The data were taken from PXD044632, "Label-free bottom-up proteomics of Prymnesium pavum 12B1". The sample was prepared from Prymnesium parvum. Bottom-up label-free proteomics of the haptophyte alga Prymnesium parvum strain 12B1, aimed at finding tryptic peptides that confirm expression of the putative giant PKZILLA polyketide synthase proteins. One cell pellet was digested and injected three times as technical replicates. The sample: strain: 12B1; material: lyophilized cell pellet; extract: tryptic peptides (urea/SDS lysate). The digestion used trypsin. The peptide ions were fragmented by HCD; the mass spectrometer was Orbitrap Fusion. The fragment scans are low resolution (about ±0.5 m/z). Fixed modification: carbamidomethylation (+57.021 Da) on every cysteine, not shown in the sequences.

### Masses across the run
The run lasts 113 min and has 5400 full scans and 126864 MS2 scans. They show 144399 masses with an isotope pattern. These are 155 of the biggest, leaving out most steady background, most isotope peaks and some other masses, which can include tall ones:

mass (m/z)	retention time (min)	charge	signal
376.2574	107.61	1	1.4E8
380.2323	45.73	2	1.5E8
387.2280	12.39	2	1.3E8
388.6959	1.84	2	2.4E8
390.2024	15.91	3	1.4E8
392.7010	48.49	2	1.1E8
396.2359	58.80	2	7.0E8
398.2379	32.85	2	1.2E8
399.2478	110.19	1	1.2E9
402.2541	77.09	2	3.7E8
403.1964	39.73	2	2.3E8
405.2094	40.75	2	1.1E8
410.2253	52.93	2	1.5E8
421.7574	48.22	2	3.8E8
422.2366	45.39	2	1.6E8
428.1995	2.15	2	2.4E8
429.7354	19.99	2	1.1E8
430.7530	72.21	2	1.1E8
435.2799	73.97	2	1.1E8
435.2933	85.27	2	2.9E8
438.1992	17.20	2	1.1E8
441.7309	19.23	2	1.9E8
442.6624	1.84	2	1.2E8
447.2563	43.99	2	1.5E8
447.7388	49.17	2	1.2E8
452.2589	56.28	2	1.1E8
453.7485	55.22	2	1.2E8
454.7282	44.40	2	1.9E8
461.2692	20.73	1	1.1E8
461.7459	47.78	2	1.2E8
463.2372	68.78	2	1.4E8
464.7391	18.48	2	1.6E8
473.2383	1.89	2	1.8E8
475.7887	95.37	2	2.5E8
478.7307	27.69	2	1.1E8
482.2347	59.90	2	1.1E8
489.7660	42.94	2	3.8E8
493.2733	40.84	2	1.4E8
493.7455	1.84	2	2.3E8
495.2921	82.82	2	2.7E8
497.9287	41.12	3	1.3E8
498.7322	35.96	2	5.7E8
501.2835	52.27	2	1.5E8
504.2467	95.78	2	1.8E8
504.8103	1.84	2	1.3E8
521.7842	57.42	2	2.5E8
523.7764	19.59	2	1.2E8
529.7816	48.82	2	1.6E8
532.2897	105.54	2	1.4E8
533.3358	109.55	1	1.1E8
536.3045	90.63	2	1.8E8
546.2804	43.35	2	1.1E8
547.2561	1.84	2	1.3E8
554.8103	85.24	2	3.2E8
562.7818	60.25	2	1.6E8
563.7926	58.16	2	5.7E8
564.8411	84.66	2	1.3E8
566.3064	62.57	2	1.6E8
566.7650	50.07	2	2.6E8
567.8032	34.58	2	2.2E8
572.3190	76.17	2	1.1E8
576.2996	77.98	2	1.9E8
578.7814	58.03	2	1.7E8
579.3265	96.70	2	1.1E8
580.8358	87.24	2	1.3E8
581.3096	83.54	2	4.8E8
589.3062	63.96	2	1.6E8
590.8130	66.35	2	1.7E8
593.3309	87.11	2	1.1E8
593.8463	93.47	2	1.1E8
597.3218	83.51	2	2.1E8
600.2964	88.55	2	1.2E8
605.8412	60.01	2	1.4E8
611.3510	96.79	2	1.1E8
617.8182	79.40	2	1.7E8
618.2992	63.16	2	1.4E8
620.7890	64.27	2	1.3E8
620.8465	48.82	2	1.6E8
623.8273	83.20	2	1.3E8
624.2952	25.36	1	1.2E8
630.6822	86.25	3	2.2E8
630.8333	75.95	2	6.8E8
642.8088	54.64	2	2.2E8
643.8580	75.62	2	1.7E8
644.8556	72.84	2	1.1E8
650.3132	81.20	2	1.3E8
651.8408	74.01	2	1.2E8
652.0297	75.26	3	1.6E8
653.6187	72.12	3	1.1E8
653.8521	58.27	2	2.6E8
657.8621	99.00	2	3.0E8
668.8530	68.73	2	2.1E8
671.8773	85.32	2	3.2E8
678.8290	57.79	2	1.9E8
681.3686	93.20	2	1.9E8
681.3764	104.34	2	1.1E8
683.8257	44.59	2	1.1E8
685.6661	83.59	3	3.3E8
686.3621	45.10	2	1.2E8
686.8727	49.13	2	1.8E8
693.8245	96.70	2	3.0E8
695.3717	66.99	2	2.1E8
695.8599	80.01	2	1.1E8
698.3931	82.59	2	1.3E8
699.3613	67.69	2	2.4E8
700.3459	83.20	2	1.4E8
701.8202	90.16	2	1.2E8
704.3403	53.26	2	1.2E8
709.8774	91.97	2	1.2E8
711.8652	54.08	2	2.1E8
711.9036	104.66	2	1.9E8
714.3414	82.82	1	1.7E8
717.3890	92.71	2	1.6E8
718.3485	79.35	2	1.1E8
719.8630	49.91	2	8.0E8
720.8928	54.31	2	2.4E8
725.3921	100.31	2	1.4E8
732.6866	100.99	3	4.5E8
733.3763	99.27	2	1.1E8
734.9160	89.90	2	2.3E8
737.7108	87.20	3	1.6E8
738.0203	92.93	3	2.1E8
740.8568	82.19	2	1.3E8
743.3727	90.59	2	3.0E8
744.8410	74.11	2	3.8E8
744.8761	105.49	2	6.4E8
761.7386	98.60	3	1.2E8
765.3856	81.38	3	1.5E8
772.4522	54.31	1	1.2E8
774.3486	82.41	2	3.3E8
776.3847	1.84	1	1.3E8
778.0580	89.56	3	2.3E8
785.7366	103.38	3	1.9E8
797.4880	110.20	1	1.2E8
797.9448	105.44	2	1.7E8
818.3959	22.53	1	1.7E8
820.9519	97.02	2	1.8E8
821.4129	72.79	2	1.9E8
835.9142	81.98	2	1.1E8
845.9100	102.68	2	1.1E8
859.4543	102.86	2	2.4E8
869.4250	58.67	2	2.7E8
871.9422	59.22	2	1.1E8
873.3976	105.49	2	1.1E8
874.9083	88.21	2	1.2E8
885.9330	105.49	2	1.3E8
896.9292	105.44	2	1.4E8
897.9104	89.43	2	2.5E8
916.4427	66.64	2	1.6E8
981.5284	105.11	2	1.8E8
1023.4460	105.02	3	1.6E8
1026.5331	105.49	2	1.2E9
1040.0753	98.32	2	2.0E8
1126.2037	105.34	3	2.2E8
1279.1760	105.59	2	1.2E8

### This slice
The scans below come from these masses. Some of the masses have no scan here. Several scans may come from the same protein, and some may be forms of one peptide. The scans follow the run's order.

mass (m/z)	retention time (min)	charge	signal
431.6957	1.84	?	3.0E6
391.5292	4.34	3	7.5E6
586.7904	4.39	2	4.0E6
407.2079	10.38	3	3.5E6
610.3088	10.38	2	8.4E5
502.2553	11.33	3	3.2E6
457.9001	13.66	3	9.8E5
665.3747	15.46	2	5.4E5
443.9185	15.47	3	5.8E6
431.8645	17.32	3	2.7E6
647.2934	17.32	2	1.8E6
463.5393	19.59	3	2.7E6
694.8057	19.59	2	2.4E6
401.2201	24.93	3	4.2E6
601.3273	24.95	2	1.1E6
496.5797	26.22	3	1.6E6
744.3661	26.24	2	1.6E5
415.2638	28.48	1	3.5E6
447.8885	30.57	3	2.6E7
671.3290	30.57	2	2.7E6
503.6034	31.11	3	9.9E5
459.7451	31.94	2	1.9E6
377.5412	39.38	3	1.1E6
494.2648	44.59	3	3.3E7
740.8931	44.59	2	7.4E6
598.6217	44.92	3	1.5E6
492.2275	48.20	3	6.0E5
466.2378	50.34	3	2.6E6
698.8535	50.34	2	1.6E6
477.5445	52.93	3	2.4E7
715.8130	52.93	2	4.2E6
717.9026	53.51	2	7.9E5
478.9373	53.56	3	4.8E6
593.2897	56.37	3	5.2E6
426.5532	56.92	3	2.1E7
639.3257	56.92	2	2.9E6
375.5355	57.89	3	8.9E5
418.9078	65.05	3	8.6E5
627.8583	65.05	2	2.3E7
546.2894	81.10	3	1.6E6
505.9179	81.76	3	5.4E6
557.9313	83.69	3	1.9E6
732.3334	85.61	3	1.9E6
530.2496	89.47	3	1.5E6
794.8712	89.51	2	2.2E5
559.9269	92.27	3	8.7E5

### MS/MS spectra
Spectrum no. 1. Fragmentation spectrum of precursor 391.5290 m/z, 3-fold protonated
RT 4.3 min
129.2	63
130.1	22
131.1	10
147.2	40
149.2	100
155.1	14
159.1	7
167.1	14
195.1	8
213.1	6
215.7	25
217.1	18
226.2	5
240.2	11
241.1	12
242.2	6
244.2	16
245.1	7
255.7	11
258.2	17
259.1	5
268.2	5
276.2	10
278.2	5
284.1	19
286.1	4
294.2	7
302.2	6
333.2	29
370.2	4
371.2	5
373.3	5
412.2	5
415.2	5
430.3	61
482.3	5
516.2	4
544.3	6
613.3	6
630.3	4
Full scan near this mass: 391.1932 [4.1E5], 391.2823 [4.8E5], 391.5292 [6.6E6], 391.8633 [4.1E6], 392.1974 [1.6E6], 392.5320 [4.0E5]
Fragment ions: 147.2 (y1 +K), 276.2 (y2 +E), 333.2 (y3 +G), 167.1 (y3^2+), 430.3 (y4 +P), 215.7 (y4^2+), 544.3 (y5 +N), 371.2 (b3 +IKE), 129.2 (y1-H2O), 258.2 (y2-H2O), 482.3 (b4-H2O)
Plausible peptides: {"IKEEENPGEK": "confident"}

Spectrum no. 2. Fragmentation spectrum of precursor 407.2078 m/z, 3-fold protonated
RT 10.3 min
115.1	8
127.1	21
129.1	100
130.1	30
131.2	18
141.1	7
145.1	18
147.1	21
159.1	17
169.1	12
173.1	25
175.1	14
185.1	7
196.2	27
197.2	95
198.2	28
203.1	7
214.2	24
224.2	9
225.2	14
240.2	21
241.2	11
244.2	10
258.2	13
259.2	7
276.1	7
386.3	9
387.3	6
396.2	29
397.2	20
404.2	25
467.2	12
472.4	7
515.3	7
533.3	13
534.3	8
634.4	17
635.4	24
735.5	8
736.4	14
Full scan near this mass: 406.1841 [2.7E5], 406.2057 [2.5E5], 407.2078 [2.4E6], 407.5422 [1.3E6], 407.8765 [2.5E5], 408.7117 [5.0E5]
Fragment ions: 147.1 (y1 +K), 276.1 (y2 +E), 404.2 (y3 +K), 203.1 (y3^2+), 533.3 (y4 +E), 634.4 (y5 +T), 735.5 (y6 +T), 129.1 (y1-H2O), 515.3 (y4-H2O), 224.2 (b2-H2O), 225.2 (b2-NH3), 396.2 (b4-H2O), 467.2 (b5-H2O), 214.2 (a2), 386.3 (y3-H2O or a4)
Plausible peptides: {"QIGDATTEKEK": "confident"}

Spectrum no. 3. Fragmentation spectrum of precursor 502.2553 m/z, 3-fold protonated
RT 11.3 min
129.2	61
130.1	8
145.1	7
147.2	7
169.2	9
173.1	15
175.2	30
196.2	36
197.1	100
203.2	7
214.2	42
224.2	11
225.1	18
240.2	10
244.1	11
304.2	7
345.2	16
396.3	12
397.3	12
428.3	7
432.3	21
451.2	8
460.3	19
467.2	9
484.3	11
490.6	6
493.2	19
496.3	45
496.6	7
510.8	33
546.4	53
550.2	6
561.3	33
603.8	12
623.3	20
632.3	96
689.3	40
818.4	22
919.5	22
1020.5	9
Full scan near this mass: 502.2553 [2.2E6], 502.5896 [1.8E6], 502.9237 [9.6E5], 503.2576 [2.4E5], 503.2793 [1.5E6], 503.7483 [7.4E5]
Relative to scan 2, this peptide measures about 285.14 Da heavier. Shifted by that mass, divided by the ion's charge: that scan's y1 to 432.3 (y3 here), y2 to 561.3 (y4 here), y3 to 689.3 (y5 here), y3^2+ to 345.2 (y5^2+ here), y4 to 818.4 (y6 here).
Fragment ions: 175.2 (y1 +R), 304.2 (y2 +E), 432.3 (y3 +K), 561.3 (y4 +E), 689.3 (y5 +K), 345.2 (y5^2+), 818.4 (y6 +E), 919.5 (y7 +T), 460.3 (y7^2+), 1020.5 (y8 +T), 510.8 (y8^2+), 546.4 (y9^2+ +A), 603.8 (y10^2+ +D), 632.3 (y11^2+ +G), 451.2 (y7-H2O^2+), 623.3 (y11-H2O^2+), 224.2 (b2-H2O), 225.1 (b2-NH3), 396.3 (b4-H2O), 467.2 (b5-H2O), 214.2 (a2), 496.3 (parent-H2O^3+)
Plausible peptides: {"QIGDATTEKEKER": "confident"}

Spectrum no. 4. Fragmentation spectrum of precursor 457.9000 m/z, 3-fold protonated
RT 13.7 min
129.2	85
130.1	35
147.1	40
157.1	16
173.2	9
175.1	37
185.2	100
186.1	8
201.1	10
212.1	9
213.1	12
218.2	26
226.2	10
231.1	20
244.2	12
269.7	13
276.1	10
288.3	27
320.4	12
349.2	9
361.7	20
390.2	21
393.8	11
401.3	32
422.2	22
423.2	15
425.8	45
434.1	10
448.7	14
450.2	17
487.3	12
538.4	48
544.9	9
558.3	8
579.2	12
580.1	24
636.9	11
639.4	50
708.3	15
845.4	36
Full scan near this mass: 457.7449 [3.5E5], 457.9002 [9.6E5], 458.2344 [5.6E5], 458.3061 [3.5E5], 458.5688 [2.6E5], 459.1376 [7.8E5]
Fragment ions: 147.1 (y1 +K), 218.2 (y2 +A), 349.2 (y3 +M), 175.1 (y3^2+), 450.2 (y4 +T), 579.2 (y5 +E), 708.3 (y6 +E), 845.4 (y7 +H), 487.3 (y8^2+ +K), 544.9 (y9^2+ +D), 580.1 (y10^2+ +A), 636.9 (y11^2+ +I), 213.1 (b2 +VI), 129.2 (y1-H2O), 201.1 (y2-NH3), 185.2 (a2)
Plausible peptides: {"VIADKHEETMAK": "confident"}

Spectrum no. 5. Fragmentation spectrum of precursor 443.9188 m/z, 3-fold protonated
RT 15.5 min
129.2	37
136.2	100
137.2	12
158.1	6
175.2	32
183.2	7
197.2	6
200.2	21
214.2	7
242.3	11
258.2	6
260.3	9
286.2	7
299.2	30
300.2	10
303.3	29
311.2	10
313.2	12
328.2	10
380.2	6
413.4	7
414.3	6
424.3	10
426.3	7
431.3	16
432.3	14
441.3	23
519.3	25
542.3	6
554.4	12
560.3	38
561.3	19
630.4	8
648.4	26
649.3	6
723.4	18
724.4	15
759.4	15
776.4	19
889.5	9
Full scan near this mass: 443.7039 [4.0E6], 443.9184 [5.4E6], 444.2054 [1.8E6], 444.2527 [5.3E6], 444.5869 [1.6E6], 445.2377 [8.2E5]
Fragment ions: 175.2 (y1 +R), 303.3 (y2 +K), 432.3 (y3 +E), 519.3 (y4 +S), 260.3 (y4^2+), 648.4 (y5 +E), 776.4 (y6 +Q), 889.5 (y7 +L), 200.2 (b2 +KA), 328.2 (b3 +Q), 441.3 (b4 +L), 554.4 (b5 +L), 158.1 (y1-NH3), 286.2 (y2-NH3), 630.4 (y5-H2O), 759.4 (y6-NH3), 183.2 (b2-NH3), 311.2 (b3-NH3), 424.3 (b4-NH3), 413.4 (a4), 649.3 (y5 isotope)
Plausible peptides: {"KAQLLQESEKR": "confident"}

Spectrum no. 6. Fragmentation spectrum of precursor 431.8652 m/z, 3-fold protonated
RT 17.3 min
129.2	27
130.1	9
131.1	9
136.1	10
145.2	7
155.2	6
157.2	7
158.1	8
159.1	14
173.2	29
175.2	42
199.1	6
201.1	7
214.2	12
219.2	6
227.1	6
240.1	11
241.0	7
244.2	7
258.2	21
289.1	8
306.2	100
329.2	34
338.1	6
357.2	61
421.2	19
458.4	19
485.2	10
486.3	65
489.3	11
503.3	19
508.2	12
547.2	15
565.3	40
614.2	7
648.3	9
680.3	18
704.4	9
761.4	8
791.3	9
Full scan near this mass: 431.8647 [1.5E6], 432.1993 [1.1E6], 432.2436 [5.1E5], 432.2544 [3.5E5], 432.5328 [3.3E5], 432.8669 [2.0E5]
Fragment ions: 175.2 (y1 +R), 306.2 (y2 +M), 421.2 (y3 +D), 508.2 (y4 +S), 565.3 (y5 +G), 680.3 (y6 +D), 258.2 (b2 +RT), 357.2 (b3 +V), 486.3 (b4 +E), 614.2 (b5 +Q), 157.2 (y1-H2O), 158.1 (y1-NH3), 289.1 (y2-NH3), 547.2 (y5-H2O), 791.3 (y7-NH3), 240.1 (b2-H2O), 129.2 (a1), 329.2 (a3)
Plausible peptides: {"RTVEQDGSDMR": "confident"}

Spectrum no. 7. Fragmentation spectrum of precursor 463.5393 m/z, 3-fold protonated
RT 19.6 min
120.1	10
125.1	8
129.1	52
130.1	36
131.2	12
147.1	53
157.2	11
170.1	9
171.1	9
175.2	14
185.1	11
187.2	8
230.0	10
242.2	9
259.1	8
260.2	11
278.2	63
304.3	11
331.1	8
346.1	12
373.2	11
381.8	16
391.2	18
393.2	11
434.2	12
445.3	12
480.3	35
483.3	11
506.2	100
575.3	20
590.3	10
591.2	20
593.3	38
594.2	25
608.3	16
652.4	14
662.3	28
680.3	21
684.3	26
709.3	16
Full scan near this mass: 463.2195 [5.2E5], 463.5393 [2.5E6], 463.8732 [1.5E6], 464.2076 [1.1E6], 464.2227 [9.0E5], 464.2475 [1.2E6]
Fragment ions: 147.1 (y1 +K), 278.2 (y2 +M), 393.2 (y3 +D), 480.3 (y4 +S), 608.3 (y5 +Q), 709.3 (y6 +T), 304.3 (b2 +RF), 506.2 (b4 +SD), 593.3 (b5 +S), 680.3 (b6 +S), 590.3 (y5-H2O), 591.2 (y5-NH3), 373.2 (b3-H2O), 187.2 (b3-H2O^2+), 575.3 (b5-H2O), 662.3 (b6-H2O), 129.1 (a1 or y1-H2O), 391.2 (b3 or b7^2+), 120.1 (F immonium)
Plausible peptides: {"RFSDSSTQSDMK": "confident"}

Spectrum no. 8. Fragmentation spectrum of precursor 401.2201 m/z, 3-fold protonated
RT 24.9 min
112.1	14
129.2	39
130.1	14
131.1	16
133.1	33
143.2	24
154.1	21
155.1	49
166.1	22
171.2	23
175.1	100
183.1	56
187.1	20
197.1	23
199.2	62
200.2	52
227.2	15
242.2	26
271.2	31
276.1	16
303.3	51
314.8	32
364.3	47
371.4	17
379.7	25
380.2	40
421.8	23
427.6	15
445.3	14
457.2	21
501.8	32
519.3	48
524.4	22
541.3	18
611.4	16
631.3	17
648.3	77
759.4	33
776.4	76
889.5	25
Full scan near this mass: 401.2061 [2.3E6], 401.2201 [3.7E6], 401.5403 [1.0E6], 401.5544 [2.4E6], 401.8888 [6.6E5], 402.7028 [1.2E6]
Against scan 5, this peptide measures about 128.10 Da lighter. Recurring here: scan 5's y1, y2, y4, y5, y6 and y7.
Fragment ions: 175.1 (y1 +R), 303.3 (y2 +K), 519.3 (y4 +SE), 648.3 (y5 +E), 776.4 (y6 +Q), 889.5 (y7 +L), 445.3 (y7^2+), 501.8 (y8^2+ +L), 631.3 (y5-NH3), 379.7 (y6-H2O^2+), 183.1 (b2-NH3)
Plausible peptides: {"AQLLQESEKR": "confident"}

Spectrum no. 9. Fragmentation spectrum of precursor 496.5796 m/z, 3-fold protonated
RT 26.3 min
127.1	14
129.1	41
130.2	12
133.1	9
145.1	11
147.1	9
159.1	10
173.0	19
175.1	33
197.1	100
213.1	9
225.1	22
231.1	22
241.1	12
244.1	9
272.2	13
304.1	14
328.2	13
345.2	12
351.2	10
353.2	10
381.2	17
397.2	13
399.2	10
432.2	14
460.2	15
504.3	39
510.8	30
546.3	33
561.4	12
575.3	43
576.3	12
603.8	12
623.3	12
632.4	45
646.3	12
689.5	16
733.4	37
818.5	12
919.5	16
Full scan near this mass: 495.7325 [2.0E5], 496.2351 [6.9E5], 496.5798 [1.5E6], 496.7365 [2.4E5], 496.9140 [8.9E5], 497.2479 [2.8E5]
Relative to scan 3, the neutral mass is about 17.03 Da lighter. Recurring here: scan 3's y5^2+, y6, y7, y7^2+, y8^2+, y9^2+, y10^2+ and y11^2+.
Fragment ions: 175.1 (y1 +R), 304.1 (y2 +E), 432.2 (y3 +K), 561.4 (y4 +E), 689.5 (y5 +K), 345.2 (y5^2+), 818.5 (y6 +E), 919.5 (y7 +T), 460.2 (y7^2+), 510.8 (y8^2+ +T), 546.3 (y9^2+ +A), 603.8 (y10^2+ +D), 632.4 (y11^2+ +G), 225.1 (b2 +(-17.03)-QI), 397.2 (b4 +GD), 623.3 (y11-H2O^2+), 197.1 (a2)
Plausible peptides: {"(-17.03)-QIGDATTEKEKER": "confident"}

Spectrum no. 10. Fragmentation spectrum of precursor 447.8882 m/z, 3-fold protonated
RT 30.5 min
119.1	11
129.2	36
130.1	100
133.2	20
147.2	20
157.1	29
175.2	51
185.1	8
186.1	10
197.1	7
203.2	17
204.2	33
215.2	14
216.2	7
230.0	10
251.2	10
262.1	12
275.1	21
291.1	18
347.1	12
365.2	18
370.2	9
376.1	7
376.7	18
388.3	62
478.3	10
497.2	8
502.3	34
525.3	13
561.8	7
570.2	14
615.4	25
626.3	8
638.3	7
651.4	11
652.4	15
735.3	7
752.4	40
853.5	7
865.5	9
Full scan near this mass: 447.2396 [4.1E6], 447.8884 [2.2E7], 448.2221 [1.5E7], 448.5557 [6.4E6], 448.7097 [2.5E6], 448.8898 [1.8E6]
Fragment ions: 147.2 (y1 +K), 204.2 (y2 +G), 291.1 (y3 +S), 388.3 (y4 +P), 502.3 (y5 +N), 615.4 (y6 +I), 752.4 (y7 +H), 376.7 (y7^2+), 865.5 (y8 +L), 203.2 (b2 +TT), 129.2 (y1-H2O), 130.1 (y1-NH3), 370.2 (y4-H2O), 185.1 (b2-H2O), 175.2 (a2), 186.1 (y2-H2O or b2-NH3), 570.2 (y10^2+ or b10^2+)
Plausible peptides: {"TTCNLHINPSGK": "confident"}

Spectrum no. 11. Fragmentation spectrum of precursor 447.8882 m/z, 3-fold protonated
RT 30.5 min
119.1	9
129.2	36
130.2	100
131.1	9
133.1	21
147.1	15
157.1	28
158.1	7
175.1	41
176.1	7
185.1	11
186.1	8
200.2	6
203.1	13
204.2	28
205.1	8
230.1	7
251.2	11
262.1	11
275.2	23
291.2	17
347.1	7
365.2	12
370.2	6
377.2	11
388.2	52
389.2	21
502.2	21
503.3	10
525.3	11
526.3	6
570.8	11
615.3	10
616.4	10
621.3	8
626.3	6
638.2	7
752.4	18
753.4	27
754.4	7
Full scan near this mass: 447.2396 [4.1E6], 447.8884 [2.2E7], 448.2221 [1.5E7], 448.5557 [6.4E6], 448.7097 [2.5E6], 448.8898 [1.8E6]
The same precursor as scan 10 and at about the same time. Shared peaks include that scan's b2, y1, y2, y3, y4, y5, y6 and y7.
Fragment ions: 147.1 (y1 +K), 204.2 (y2 +G), 291.2 (y3 +S), 388.2 (y4 +P), 502.2 (y5 +N), 615.3 (y6 +I), 752.4 (y7 +H), 377.2 (y7^2+), 621.3 (y11^2+), 203.1 (b2 +TT), 129.2 (y1-H2O), 370.2 (y4-H2O), 185.1 (b2-H2O), 175.1 (a2)
Plausible peptides: {"TTCNLHINPSGK": "confident"}

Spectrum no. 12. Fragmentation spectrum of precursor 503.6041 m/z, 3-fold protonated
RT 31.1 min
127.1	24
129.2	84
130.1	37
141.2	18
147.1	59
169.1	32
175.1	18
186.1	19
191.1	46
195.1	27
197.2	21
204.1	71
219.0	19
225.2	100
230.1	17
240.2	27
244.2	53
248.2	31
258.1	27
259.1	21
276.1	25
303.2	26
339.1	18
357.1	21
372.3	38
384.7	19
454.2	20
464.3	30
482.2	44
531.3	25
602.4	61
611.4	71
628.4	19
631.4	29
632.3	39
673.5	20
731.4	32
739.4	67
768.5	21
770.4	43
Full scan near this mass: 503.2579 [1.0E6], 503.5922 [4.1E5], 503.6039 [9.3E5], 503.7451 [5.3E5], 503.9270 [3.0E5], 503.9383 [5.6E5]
Fragment ions: 147.1 (y1 +K), 244.2 (y2 +P), 531.3 (y5 +VST), 602.4 (y6 +A), 770.4 (y8 +PA), 482.2 (b4), 611.4 (b5 +E), 739.4 (b6 +Q), 454.2 (b8^2+ +PA), 129.2 (y1-H2O), 464.3 (b4-H2O), 258.1 (a2)
Plausible peptides: {"ERPVEQPAAVSTPK": "confident"}

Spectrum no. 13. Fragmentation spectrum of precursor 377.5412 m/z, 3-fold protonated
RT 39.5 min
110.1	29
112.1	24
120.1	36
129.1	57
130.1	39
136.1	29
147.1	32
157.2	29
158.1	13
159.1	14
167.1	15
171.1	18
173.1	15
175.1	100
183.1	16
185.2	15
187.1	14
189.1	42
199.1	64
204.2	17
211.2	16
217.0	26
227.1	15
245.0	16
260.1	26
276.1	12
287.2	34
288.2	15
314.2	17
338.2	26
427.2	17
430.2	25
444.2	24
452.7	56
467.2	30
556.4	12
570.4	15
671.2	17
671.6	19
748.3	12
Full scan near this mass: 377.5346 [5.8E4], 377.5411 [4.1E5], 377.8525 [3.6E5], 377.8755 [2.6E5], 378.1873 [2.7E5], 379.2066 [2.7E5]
Fragment ions: 175.1 (y1 +R), 444.2 (y3 +IR), 287.2 (y4^2+ +E), 452.7 (y7^2+ +SED), 227.1 (b2 +LI), 314.2 (b3 +S), 427.2 (y3-NH3), 199.1 (a2)
Plausible peptides: {"LISEDEIRR": "confident"}

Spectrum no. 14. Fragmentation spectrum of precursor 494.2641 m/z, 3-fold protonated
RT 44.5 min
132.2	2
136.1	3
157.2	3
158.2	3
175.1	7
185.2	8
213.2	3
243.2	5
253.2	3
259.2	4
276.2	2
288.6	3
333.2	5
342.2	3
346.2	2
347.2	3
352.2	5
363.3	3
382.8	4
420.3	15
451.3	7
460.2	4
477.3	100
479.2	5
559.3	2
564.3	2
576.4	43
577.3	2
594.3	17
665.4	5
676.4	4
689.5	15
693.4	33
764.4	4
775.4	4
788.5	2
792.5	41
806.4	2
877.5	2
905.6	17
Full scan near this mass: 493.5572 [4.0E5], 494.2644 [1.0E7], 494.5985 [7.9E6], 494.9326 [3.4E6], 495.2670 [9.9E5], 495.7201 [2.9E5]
Fragment ions: 175.1 (y1 +R), 276.2 (y2 +T), 363.3 (y3 +S), 420.3 (y4 +G), 477.3 (y5 +G), 576.4 (y6 +V), 689.5 (y7 +L), 788.5 (y8 +V), 243.2 (b2 +NQ), 342.2 (b3 +V), 479.2 (b4 +H), 594.3 (b5 +D), 693.4 (b6 +V), 347.2 (b6^2+), 792.5 (b7 +V), 905.6 (b8 +L), 157.2 (y1-H2O), 158.2 (y1-NH3), 259.2 (y2-NH3), 346.2 (y3-NH3), 676.4 (b6-NH3), 451.3 (a4), 665.4 (a6)
Plausible peptides: {"NQVHDVVLVGGSTR": "confident"}

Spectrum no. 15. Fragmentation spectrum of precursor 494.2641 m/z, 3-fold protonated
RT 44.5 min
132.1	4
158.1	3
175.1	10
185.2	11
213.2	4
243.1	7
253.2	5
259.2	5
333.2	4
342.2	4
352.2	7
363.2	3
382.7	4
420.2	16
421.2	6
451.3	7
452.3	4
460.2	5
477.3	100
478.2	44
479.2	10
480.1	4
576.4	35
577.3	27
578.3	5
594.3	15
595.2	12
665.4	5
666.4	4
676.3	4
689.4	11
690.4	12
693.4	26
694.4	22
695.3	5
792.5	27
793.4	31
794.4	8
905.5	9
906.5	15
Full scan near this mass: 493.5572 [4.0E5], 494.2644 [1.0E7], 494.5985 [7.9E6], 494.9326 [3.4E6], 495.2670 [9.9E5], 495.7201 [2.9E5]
The same precursor as scan 14 and at about the same time. Shared peaks include that scan's b7, b8, y1, y3, y4, y5, y6 and y7.
Fragment ions: 175.1 (y1 +R), 363.2 (y3 +ST), 420.2 (y4 +G), 477.3 (y5 +G), 576.4 (y6 +V), 689.4 (y7 +L), 243.1 (b2 +NQ), 342.2 (b3 +V), 594.3 (b5 +HD), 693.4 (b6 +V), 792.5 (b7 +V), 905.5 (b8 +L), 158.1 (y1-NH3), 259.2 (y2-NH3), 460.2 (y5-NH3), 676.3 (b6-NH3), 451.3 (a4), 665.4 (a6), 421.2 (y4 isotope), 478.2 (y5 isotope)
Plausible peptides: {"NQVHDVVLVGGSTR": "confident"}

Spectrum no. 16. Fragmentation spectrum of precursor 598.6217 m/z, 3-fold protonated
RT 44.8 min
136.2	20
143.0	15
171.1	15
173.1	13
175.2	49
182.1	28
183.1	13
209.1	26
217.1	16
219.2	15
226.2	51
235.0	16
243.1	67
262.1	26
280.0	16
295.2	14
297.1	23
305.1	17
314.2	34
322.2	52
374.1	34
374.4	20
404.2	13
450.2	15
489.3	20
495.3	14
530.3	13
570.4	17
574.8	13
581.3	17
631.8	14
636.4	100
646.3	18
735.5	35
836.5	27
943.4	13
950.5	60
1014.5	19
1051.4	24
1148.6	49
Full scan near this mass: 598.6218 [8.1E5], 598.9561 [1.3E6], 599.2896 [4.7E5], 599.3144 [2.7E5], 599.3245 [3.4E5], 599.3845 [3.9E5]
Fragment ions: 175.2 (y1 +R), 374.1 (y3 +AK), 489.3 (y4 +D), 636.4 (y5 +F), 735.5 (y6 +V), 836.5 (y7 +T), 950.5 (y8 +N), 1051.4 (y9 +T), 1148.6 (y10 +P), 574.8 (y10^2+), 631.8 (y11^2+ +N), 243.1 (b2 +NQ), 314.2 (b3 +A), 646.3 (b6 +AM(+15.99)N), 530.3 (b10^2+), 226.2 (b2-NH3), 297.1 (b3-NH3)
Plausible peptides: {"NQAAM(+15.99)NPTNTVFDAKR": "confident"}

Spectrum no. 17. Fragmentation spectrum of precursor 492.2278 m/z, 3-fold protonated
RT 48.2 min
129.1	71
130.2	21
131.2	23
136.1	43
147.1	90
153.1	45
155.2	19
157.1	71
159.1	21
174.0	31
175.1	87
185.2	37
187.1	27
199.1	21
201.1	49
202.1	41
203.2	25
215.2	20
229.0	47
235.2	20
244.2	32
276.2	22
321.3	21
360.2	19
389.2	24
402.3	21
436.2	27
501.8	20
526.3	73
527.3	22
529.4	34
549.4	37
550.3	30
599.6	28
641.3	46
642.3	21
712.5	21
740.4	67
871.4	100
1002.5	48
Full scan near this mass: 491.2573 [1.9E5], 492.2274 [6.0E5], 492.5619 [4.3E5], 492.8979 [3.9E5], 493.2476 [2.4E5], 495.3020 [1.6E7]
Fragment ions: 276.2 (y2 +TR), 389.2 (y3 +I), 526.3 (y4 +H), 641.3 (y5 +D), 321.3 (y5^2+), 740.4 (y6 +V), 871.4 (y7 +M), 436.2 (y7^2+), 1002.5 (y8 +M), 501.8 (y8^2+), 157.1 (y1-H2O), 147.1 (a2), 175.1 (b2 or y1), 527.3 (y4 isotope), 642.3 (y5 isotope)
Plausible peptides: {"SSNSPMMVDHITR": "confident"}

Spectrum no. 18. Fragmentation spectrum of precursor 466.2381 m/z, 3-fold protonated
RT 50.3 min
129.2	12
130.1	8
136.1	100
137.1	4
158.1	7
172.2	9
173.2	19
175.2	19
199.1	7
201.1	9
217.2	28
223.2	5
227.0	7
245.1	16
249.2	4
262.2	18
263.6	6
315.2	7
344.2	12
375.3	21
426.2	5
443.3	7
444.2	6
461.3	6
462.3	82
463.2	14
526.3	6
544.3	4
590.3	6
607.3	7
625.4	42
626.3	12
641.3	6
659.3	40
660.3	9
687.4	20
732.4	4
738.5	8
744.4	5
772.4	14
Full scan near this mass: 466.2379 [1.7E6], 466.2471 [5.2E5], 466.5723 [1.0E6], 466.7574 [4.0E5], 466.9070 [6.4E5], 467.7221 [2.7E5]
Fragment ions: 175.2 (y1 +R), 262.2 (y2 +S), 375.3 (y3 +L), 462.3 (y4 +S), 625.4 (y5 +Y), 738.5 (y6 +L), 315.2 (b3 +KAD), 443.3 (b4 +Q), 544.3 (b5 +T), 659.3 (b6 +D), 772.4 (b7 +L), 245.1 (y2-NH3), 607.3 (y5-H2O), 590.3 (y10-H2O^2+), 426.2 (b4-NH3), 526.3 (b5-H2O), 641.3 (b6-H2O), 172.2 (a2), 136.1 (Y immonium), 463.2 (y4 isotope), 626.3 (y5 isotope), 660.3 (b6 isotope)
Plausible peptides: {"KADQTDLYSLSR": "confident"}

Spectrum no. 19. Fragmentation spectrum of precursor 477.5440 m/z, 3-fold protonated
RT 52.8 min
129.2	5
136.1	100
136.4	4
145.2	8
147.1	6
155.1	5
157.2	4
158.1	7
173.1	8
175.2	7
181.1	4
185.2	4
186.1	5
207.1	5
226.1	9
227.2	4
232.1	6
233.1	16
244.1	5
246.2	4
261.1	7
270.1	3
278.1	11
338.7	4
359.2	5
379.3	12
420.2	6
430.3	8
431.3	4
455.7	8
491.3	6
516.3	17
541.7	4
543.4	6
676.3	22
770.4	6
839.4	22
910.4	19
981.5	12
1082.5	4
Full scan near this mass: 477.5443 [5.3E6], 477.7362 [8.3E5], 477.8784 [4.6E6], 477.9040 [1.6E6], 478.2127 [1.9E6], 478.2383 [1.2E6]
Fragment ions: 175.2 (y1 +R), 232.1 (y2 +G), 379.3 (y3 +F), 516.3 (y4 +H), 676.3 (y5 +C), 338.7 (y5^2+), 839.4 (y6 +Y), 420.2 (y6^2+), 910.4 (y7 +A), 455.7 (y7^2+), 981.5 (y8 +A), 491.3 (y8^2+), 1082.5 (y9 +T), 541.7 (y9^2+), 278.1 (b2 +YN), 157.2 (y1-H2O), 158.1 (y1-NH3), 261.1 (b2-NH3), 136.1 (Y immonium)
Plausible peptides: {"YNATAAYCHFGR": "confident"}

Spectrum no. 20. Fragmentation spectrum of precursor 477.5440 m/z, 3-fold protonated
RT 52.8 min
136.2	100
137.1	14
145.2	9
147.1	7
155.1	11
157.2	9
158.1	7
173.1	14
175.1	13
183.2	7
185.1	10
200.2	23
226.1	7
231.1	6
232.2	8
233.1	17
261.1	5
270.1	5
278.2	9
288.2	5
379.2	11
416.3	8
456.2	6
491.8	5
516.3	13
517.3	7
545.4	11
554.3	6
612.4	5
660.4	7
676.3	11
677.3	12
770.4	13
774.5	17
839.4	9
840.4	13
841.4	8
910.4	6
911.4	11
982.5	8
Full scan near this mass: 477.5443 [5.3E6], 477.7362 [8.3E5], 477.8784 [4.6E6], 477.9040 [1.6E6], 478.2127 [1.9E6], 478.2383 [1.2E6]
Same precursor as scan 19 and at about the same time. Recurring here: that scan's b2, y1, y2, y3, y4, y5, y6 and y7.
Fragment ions: 175.1 (y1 +R), 232.2 (y2 +G), 379.2 (y3 +F), 516.3 (y4 +H), 676.3 (y5 +C), 839.4 (y6 +Y), 910.4 (y7 +A), 278.2 (b2 +YN), 157.2 (y1-H2O), 136.2 (Y immonium)
Plausible peptides: {"YNATAAYCHFGR": "confident"}

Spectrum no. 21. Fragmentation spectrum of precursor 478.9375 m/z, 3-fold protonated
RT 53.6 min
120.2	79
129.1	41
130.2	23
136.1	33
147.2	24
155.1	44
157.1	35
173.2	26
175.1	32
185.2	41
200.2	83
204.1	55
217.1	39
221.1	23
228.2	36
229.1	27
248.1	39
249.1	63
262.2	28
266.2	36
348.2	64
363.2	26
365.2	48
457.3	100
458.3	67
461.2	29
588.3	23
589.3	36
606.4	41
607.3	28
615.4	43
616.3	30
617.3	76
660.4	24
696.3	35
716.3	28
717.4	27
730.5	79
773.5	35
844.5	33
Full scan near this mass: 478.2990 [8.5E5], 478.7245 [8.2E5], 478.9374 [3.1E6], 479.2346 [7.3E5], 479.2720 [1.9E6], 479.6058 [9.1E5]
Fragment ions: 147.2 (y1 +K), 204.1 (y2 +G), 457.3 (y5 +PGV), 615.4 (y7 +GT), 716.3 (y8 +T), 266.2 (b2 +QH), 365.2 (b3 +V), 606.4 (b5 +LQ), 129.1 (y1-H2O), 248.1 (b2-H2O), 348.2 (b3-NH3), 461.2 (b4-NH3), 588.3 (b5-H2O)
Plausible peptides: {"QHVLQLTGTPGVGK": "confident"}

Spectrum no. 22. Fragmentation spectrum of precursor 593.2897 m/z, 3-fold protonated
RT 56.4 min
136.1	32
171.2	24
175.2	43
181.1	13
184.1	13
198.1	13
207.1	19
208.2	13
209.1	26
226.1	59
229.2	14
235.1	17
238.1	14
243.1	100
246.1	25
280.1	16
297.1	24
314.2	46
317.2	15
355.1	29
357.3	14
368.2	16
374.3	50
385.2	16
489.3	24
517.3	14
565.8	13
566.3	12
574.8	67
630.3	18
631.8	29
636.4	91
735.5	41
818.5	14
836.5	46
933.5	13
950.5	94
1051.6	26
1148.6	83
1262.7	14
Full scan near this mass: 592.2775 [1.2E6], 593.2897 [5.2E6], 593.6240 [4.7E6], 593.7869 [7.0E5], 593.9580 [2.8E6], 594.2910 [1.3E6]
Against scan 16, the neutral mass is about 16.00 Da lighter. The peaks in common include scan 16's y5, y6, y7, y8, y9, y10, y10^2+ and y11^2+. Shifted by that mass: scan 16's b6 to 630.3.
Fragment ions: 175.2 (y1 +R), 374.3 (y3 +AK), 489.3 (y4 +D), 636.4 (y5 +F), 735.5 (y6 +V), 836.5 (y7 +T), 950.5 (y8 +N), 1051.6 (y9 +T), 1148.6 (y10 +P), 574.8 (y10^2+), 1262.7 (y11 +N), 631.8 (y11^2+), 243.1 (b2 +NQ), 314.2 (b3 +A), 385.2 (b4 +A), 630.3 (b6 +MN), 818.5 (y7-H2O), 517.3 (y9-H2O^2+), 226.1 (b2-NH3), 297.1 (b3-NH3), 357.3 (y3-NH3 or a4), 368.2 (b4-NH3 or y6^2+), 566.3 (y10-NH3^2+ or y10-H2O^2+)
Plausible peptides: {"NQAAMNPTNTVFDAKR": "confident"}

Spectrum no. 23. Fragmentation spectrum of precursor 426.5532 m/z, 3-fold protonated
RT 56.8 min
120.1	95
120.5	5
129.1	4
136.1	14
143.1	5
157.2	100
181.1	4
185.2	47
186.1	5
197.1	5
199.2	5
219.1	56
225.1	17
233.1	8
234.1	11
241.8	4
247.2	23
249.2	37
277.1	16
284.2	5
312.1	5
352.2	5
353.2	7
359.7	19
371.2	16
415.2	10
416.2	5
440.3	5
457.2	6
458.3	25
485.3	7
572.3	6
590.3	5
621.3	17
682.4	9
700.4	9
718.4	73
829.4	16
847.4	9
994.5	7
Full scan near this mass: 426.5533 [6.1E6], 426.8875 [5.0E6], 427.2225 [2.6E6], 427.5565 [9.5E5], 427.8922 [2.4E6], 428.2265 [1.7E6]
Fragment ions: 234.1 (y2 +SK), 371.2 (y3 +H), 458.3 (y4 +S), 621.3 (y5 +Y), 718.4 (y6 +P), 359.7 (y6^2+), 847.4 (y7 +E), 994.5 (y8 +F), 185.2 (b2 +AL), 284.2 (b3 +V), 129.1 (y1-H2O), 353.2 (y3-H2O), 440.3 (y4-H2O), 700.4 (y6-H2O), 829.4 (y7-H2O), 415.2 (y7-H2O^2+), 157.2 (a2), 120.1 (F immonium), 136.1 (Y immonium)
Plausible peptides: {"ALVFEPYSHSK": "confident"}

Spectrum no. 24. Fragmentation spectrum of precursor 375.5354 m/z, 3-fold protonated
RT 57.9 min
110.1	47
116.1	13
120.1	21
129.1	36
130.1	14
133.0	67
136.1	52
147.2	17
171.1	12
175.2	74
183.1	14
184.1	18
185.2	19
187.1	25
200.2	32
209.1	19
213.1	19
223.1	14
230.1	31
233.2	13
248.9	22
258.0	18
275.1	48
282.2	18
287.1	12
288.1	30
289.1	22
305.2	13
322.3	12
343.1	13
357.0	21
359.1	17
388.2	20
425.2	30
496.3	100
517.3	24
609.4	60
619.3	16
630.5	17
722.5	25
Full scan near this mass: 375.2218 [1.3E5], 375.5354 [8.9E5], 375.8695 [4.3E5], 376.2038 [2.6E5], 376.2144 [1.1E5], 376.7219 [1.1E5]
Fragment ions: 175.2 (y1 +R), 288.1 (y2 +I), 425.2 (y3 +H), 213.1 (y3^2+), 496.3 (y4 +A), 248.9 (y4^2+), 609.4 (y5 +L), 305.2 (y5^2+), 722.5 (y6 +L), 129.1 (b2 +GA), 110.1 (H immonium)
Plausible peptides: {"GACNLLAHIR": "confident"}

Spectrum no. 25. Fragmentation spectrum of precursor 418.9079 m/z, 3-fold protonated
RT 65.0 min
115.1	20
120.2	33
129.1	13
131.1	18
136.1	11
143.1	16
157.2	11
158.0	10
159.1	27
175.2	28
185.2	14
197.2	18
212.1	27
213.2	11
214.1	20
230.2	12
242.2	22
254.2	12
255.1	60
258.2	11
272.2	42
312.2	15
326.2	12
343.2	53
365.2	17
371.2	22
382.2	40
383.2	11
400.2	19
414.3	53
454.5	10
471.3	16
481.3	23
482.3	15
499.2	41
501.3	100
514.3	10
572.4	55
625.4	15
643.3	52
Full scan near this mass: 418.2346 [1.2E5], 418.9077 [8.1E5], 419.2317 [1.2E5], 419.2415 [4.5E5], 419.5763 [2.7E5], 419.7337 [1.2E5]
Fragment ions: 175.2 (y1 +R), 272.2 (y2 +P), 343.2 (y3 +A), 414.3 (y4 +A), 501.3 (y5 +S), 572.4 (y6 +A), 643.3 (y7 +A), 242.2 (b2 +QL), 400.2 (b4 +SA), 499.2 (b5 +V), 326.2 (y3-NH3), 312.2 (b3-NH3), 382.2 (b4-H2O), 481.3 (b5-H2O), 214.1 (a2), 471.3 (a5)
Plausible peptides: {"QLSAVIAASAAPR": "confident"}

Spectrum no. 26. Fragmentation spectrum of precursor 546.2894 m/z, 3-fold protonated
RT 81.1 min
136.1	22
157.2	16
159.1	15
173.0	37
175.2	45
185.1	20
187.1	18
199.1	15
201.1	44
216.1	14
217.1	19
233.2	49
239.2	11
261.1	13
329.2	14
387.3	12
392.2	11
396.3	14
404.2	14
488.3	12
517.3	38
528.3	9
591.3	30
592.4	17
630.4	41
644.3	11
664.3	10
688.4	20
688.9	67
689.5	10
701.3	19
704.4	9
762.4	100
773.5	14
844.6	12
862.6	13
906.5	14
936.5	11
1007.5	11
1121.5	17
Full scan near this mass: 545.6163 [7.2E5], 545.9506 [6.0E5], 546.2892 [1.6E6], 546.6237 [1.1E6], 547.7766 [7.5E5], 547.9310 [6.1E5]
Fragment ions: 175.2 (y1 +R), 404.2 (y3 +ND), 517.3 (y4 +L), 630.4 (y5 +L), 701.3 (y6 +A), 1121.5 (y9 +PCY), 688.9 (y11^2+ +VR), 762.4 (y12^2+ +F), 261.1 (b2 +IF), 773.5 (b6), 387.3 (b6^2+), 936.5 (b7 +Y), 1007.5 (b8 +A), 157.2 (y1-H2O), 233.2 (a2), 136.1 (Y immonium)
Plausible peptides: {"IFVRPCYALLNDR": "confident"}

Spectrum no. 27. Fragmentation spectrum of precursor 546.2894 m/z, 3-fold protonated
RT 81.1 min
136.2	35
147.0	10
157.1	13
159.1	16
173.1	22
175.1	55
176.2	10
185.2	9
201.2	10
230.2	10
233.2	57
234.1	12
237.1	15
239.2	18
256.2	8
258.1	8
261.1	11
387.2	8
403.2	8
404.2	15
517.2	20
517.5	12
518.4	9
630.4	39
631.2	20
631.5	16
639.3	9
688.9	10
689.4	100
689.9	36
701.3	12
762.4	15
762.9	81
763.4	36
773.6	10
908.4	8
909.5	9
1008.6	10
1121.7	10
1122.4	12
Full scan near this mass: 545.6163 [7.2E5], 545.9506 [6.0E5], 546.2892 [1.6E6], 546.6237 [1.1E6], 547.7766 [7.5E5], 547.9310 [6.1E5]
The same precursor as scan 26 and at about the same time. Shared peaks include that scan's y1, y3, y4, y5, y6, y9, y11^2+ and y12^2+.
Fragment ions: 175.1 (y1 +R), 404.2 (y3 +ND), 517.2 (y4 +L), 630.4 (y5 +L), 701.3 (y6 +A), 1121.7 (y9 +PCY), 639.3 (y10^2+ +R), 688.9 (y11^2+ +V), 762.4 (y12^2+ +F), 261.1 (b2 +IF), 773.6 (b6), 157.1 (y1-H2O), 233.2 (a2), 136.2 (Y immonium)
Plausible peptides: {"IFVRPCYALLNDR": "confident"}

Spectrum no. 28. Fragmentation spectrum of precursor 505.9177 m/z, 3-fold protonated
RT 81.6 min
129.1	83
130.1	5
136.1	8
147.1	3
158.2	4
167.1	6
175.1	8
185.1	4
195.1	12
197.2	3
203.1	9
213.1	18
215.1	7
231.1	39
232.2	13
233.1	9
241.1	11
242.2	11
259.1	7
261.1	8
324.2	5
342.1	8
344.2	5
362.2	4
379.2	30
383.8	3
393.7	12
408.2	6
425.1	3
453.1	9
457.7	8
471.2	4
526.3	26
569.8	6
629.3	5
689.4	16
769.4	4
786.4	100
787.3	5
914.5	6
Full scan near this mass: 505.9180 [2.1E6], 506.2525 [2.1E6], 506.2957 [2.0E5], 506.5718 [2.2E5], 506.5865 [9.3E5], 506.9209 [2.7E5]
Fragment ions: 175.1 (y1 +R), 232.2 (y2 +G), 379.2 (y3 +F), 526.3 (y4 +F), 689.4 (y5 +Y), 786.4 (y6 +P), 393.7 (y6^2+), 914.5 (y7 +K), 457.7 (y7^2+), 629.3 (y10^2+ +TEL), 259.1 (b2 +EE), 158.2 (y1-NH3), 215.1 (y2-NH3), 362.2 (y3-NH3), 769.4 (y6-NH3), 241.1 (b2-H2O), 342.1 (b3-H2O), 471.2 (b4-H2O), 231.1 (a2), 136.1 (Y immonium), 787.3 (y6 isotope)
Plausible peptides: {"EETELKPYFFGR": "confident"}

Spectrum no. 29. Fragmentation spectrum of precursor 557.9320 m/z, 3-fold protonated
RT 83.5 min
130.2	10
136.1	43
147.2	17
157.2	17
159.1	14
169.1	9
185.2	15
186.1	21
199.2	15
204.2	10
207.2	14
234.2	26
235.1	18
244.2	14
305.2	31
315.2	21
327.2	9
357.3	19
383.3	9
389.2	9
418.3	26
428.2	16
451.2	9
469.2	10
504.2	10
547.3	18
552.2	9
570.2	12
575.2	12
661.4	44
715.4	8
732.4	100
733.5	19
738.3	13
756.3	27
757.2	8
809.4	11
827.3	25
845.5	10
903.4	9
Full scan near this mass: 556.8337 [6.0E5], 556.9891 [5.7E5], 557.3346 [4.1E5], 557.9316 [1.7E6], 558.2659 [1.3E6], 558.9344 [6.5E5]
Fragment ions: 147.2 (y1 +K), 234.2 (y2 +S), 305.2 (y3 +A), 418.3 (y4 +L), 547.3 (y5 +E), 661.4 (y6 +N), 732.4 (y7 +A), 845.5 (y8 +I), 469.2 (b4), 570.2 (b5 +T), 756.3 (b7 +AD), 827.3 (b8 +A), 715.4 (y7-NH3), 451.2 (b4-H2O), 738.3 (b7-H2O), 207.2 (a2), 136.1 (Y immonium), 733.5 (y7 isotope), 757.2 (b7 isotope)
Plausible peptides: {"YASM(+15.99)TADAIANELASK": "confident"}

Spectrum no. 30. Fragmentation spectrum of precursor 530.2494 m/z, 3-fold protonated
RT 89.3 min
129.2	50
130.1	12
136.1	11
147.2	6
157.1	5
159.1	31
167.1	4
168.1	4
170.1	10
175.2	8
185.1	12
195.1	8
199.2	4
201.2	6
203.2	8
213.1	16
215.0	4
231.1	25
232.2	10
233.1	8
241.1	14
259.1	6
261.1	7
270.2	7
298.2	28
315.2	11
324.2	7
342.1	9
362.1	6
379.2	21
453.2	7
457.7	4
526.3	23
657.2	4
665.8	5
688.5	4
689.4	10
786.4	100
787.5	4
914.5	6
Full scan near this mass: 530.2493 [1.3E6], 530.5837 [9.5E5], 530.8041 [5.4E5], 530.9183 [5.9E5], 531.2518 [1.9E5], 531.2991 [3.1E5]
Fragment ions: 175.2 (y1 +R), 232.2 (y2 +G), 379.2 (y3 +F), 526.3 (y4 +F), 689.4 (y5 +Y), 786.4 (y6 +P), 914.5 (y7 +K), 457.7 (y7^2+), 665.8 (y10^2+ +TEW), 259.1 (b2 +EE), 157.1 (y1-H2O), 241.1 (b2-H2O), 342.1 (b3-H2O), 231.1 (a2), 136.1 (Y immonium), 159.1 (W immonium), 787.5 (y6 isotope)
Plausible peptides: {"EETEWKPYFFGR": "confident"}

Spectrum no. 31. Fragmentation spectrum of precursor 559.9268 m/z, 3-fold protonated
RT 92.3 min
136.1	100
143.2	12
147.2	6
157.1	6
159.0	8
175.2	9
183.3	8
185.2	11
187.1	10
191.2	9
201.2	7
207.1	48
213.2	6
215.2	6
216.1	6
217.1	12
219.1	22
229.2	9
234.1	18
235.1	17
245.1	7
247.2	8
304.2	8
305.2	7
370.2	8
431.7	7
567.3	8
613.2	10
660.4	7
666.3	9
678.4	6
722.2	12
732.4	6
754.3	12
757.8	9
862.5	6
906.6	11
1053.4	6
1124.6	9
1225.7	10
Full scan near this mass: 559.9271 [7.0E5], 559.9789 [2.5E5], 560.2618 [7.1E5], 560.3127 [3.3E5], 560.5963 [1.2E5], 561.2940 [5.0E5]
Relative to scan 29, the neutral mass is about 5.98 Da heavier. Recurring here: scan 29's y1, y2 and y7.
Fragment ions: 147.2 (y1 +K), 234.1 (y2 +S), 732.4 (y7), 1053.4 (y10 +D(+21.98)AI), 1124.6 (y11 +A), 1225.7 (y12 +T), 613.2 (y12^2+), 722.2 (y14^2+ +SM), 216.1 (y2-H2O), 304.2 (b3-H2O), 678.4 (b13-H2O^2+), 207.1 (a2), 217.1 (b2-H2O or y2-NH3), 757.8 (y15^2+ or b15-H2O^2+), 136.1 (Y immonium)
Plausible peptides: {"YASMTADAIANELASK with a sodium ion in place of a proton (+21.982 Da) (unlocalised)": "probable"}

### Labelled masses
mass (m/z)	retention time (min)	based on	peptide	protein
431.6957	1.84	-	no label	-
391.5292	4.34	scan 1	IKEEENPGEK	PS II complex 12 kDa extrinsic protein (A0AB34IW75)
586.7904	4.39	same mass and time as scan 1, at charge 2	IKEEENPGEK	PS II complex 12 kDa extrinsic protein (A0AB34IW75)
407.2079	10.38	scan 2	QIGDATTEKEK	Crinkler (CRN) family protein (A0AB34IUX1)
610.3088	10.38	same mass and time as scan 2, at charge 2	QIGDATTEKEK	Crinkler (CRN) family protein (A0AB34IUX1)
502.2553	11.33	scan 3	QIGDATTEKEKER	Crinkler (CRN) family protein (A0AB34IUX1)
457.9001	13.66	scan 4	VIADKHEETMAK	26S proteasome regulatory subunit RPN2 C-terminal domain-containing protein (A0AB34JV60)
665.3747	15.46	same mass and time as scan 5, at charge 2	KAQLLQESEKR	Crinkler (CRN) family protein (A0AB34IUX1)
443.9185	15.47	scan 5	KAQLLQESEKR	Crinkler (CRN) family protein (A0AB34IUX1)
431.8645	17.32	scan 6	RTVEQDGSDMR	methionine adenosyltransferase (A0AB34J5M7)
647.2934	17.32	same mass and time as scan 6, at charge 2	RTVEQDGSDMR	methionine adenosyltransferase (A0AB34J5M7)
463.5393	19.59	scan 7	RFSDSSTQSDMK	Heat shock protein 70 (A0AB34IEN1)
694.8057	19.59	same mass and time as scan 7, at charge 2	RFSDSSTQSDMK	Heat shock protein 70 (A0AB34IEN1)
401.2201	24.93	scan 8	AQLLQESEKR	Crinkler (CRN) family protein (A0AB34IUX1)
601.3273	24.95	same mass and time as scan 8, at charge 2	AQLLQESEKR	Crinkler (CRN) family protein (A0AB34IUX1)
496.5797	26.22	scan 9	(-17.03)-QIGDATTEKEKER	Crinkler (CRN) family protein (A0AB34IUX1)
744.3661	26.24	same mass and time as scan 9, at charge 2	(-17.03)-QIGDATTEKEKER	Crinkler (CRN) family protein (A0AB34IUX1)
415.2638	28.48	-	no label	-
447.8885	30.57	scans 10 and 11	TTCNLHINPSGK	methionine adenosyltransferase (A0AB34J5M7)
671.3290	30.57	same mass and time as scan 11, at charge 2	TTCNLHINPSGK	methionine adenosyltransferase (A0AB34J5M7)
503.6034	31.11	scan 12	ERPVEQPAAVSTPK	Vesicle-fusing ATPase (A0AB34J5U5)
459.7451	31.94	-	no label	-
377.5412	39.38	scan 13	LISEDEIRR	Uncharacterized protein (A0AB34JXK4)
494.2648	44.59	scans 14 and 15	NQVHDVVLVGGSTR	Heat shock protein 70 (A0AB34IEN1)
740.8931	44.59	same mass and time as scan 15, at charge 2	NQVHDVVLVGGSTR	Heat shock protein 70 (A0AB34IEN1)
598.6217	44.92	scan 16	NQAAM(+15.99)NPTNTVFDAKR	Heat shock protein 70 (A0AB34IEN1)
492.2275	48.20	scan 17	SSNSPMMVDHITR	EF-hand domain-containing protein (A0AB34IBS7)
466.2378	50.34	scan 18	KADQTDLYSLSR	Dihydrolipoamide acetyltransferase component of pyruvate dehydrogenase complex (A0AB34II98)
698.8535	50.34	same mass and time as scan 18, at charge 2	KADQTDLYSLSR	Dihydrolipoamide acetyltransferase component of pyruvate dehydrogenase complex (A0AB34II98)
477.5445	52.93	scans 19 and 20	YNATAAYCHFGR	methionine adenosyltransferase (A0AB34J5M7)
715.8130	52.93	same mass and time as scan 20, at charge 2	YNATAAYCHFGR	methionine adenosyltransferase (A0AB34J5M7)
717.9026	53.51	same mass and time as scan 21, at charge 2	QHVLQLTGTPGVGK	Crinkler (CRN) family protein (A0AB34IUX1)
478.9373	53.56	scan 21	QHVLQLTGTPGVGK	Crinkler (CRN) family protein (A0AB34IUX1)
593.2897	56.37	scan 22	NQAAMNPTNTVFDAKR	Heat shock protein 70 (A0AB34IEN1)
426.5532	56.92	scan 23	ALVFEPYSHSK	Crinkler (CRN) family protein (A0AB34IUX1)
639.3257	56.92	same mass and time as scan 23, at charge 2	ALVFEPYSHSK	Crinkler (CRN) family protein (A0AB34IUX1)
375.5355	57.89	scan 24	GACNLLAHIR	formate--tetrahydrofolate ligase (A0AB34K080)
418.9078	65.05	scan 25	QLSAVIAASAAPR	Uncharacterized protein (A0AB34JKP4)
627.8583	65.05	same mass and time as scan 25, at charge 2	QLSAVIAASAAPR	Uncharacterized protein (A0AB34JKP4)
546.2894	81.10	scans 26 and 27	IFVRPCYALLNDR	Crinkler (CRN) family protein (A0AB34IUX1)
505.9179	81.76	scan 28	EETELKPYFFGR	Crinkler (CRN) family protein (A0AB34IUX1)
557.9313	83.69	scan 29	YASM(+15.99)TADAIANELASK	methionine adenosyltransferase (A0AB34J5M7)
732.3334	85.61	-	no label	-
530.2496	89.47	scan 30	EETEWKPYFFGR	a variant or close relative of Crinkler (CRN) family protein (A0AB34IUX1)
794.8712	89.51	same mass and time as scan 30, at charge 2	EETEWKPYFFGR	a variant or close relative of Crinkler (CRN) family protein (A0AB34IUX1)
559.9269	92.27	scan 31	YASMTADAIANELASK plus a sodium ion in place of a proton (+21.982 Da), site not determined	methionine adenosyltransferase (A0AB34J5M7)

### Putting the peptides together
- Scans 2, 3, 5, 8, 9, 21, 23, 26, 27, 28 and 30: 9 peptides of Crinkler (CRN) family protein (AB1Y20_007406, A0AB34IUX1) or of its close relatives.
- Scans 6, 10, 11, 19, 20, 29 and 31: 4 peptides of methionine adenosyltransferase (AB1Y20_005107, A0AB34J5M7). These scans cover residues 223-233, 280-291, 415-426 and 448-463 of its 473 residues.
- Scans 7, 14, 15, 16 and 22: 3 peptides of Heat shock protein 70 (AB1Y20_016190, A0AB34IEN1). These scans cover residues 62-77, 82-93 and 335-348 of its 654 residues.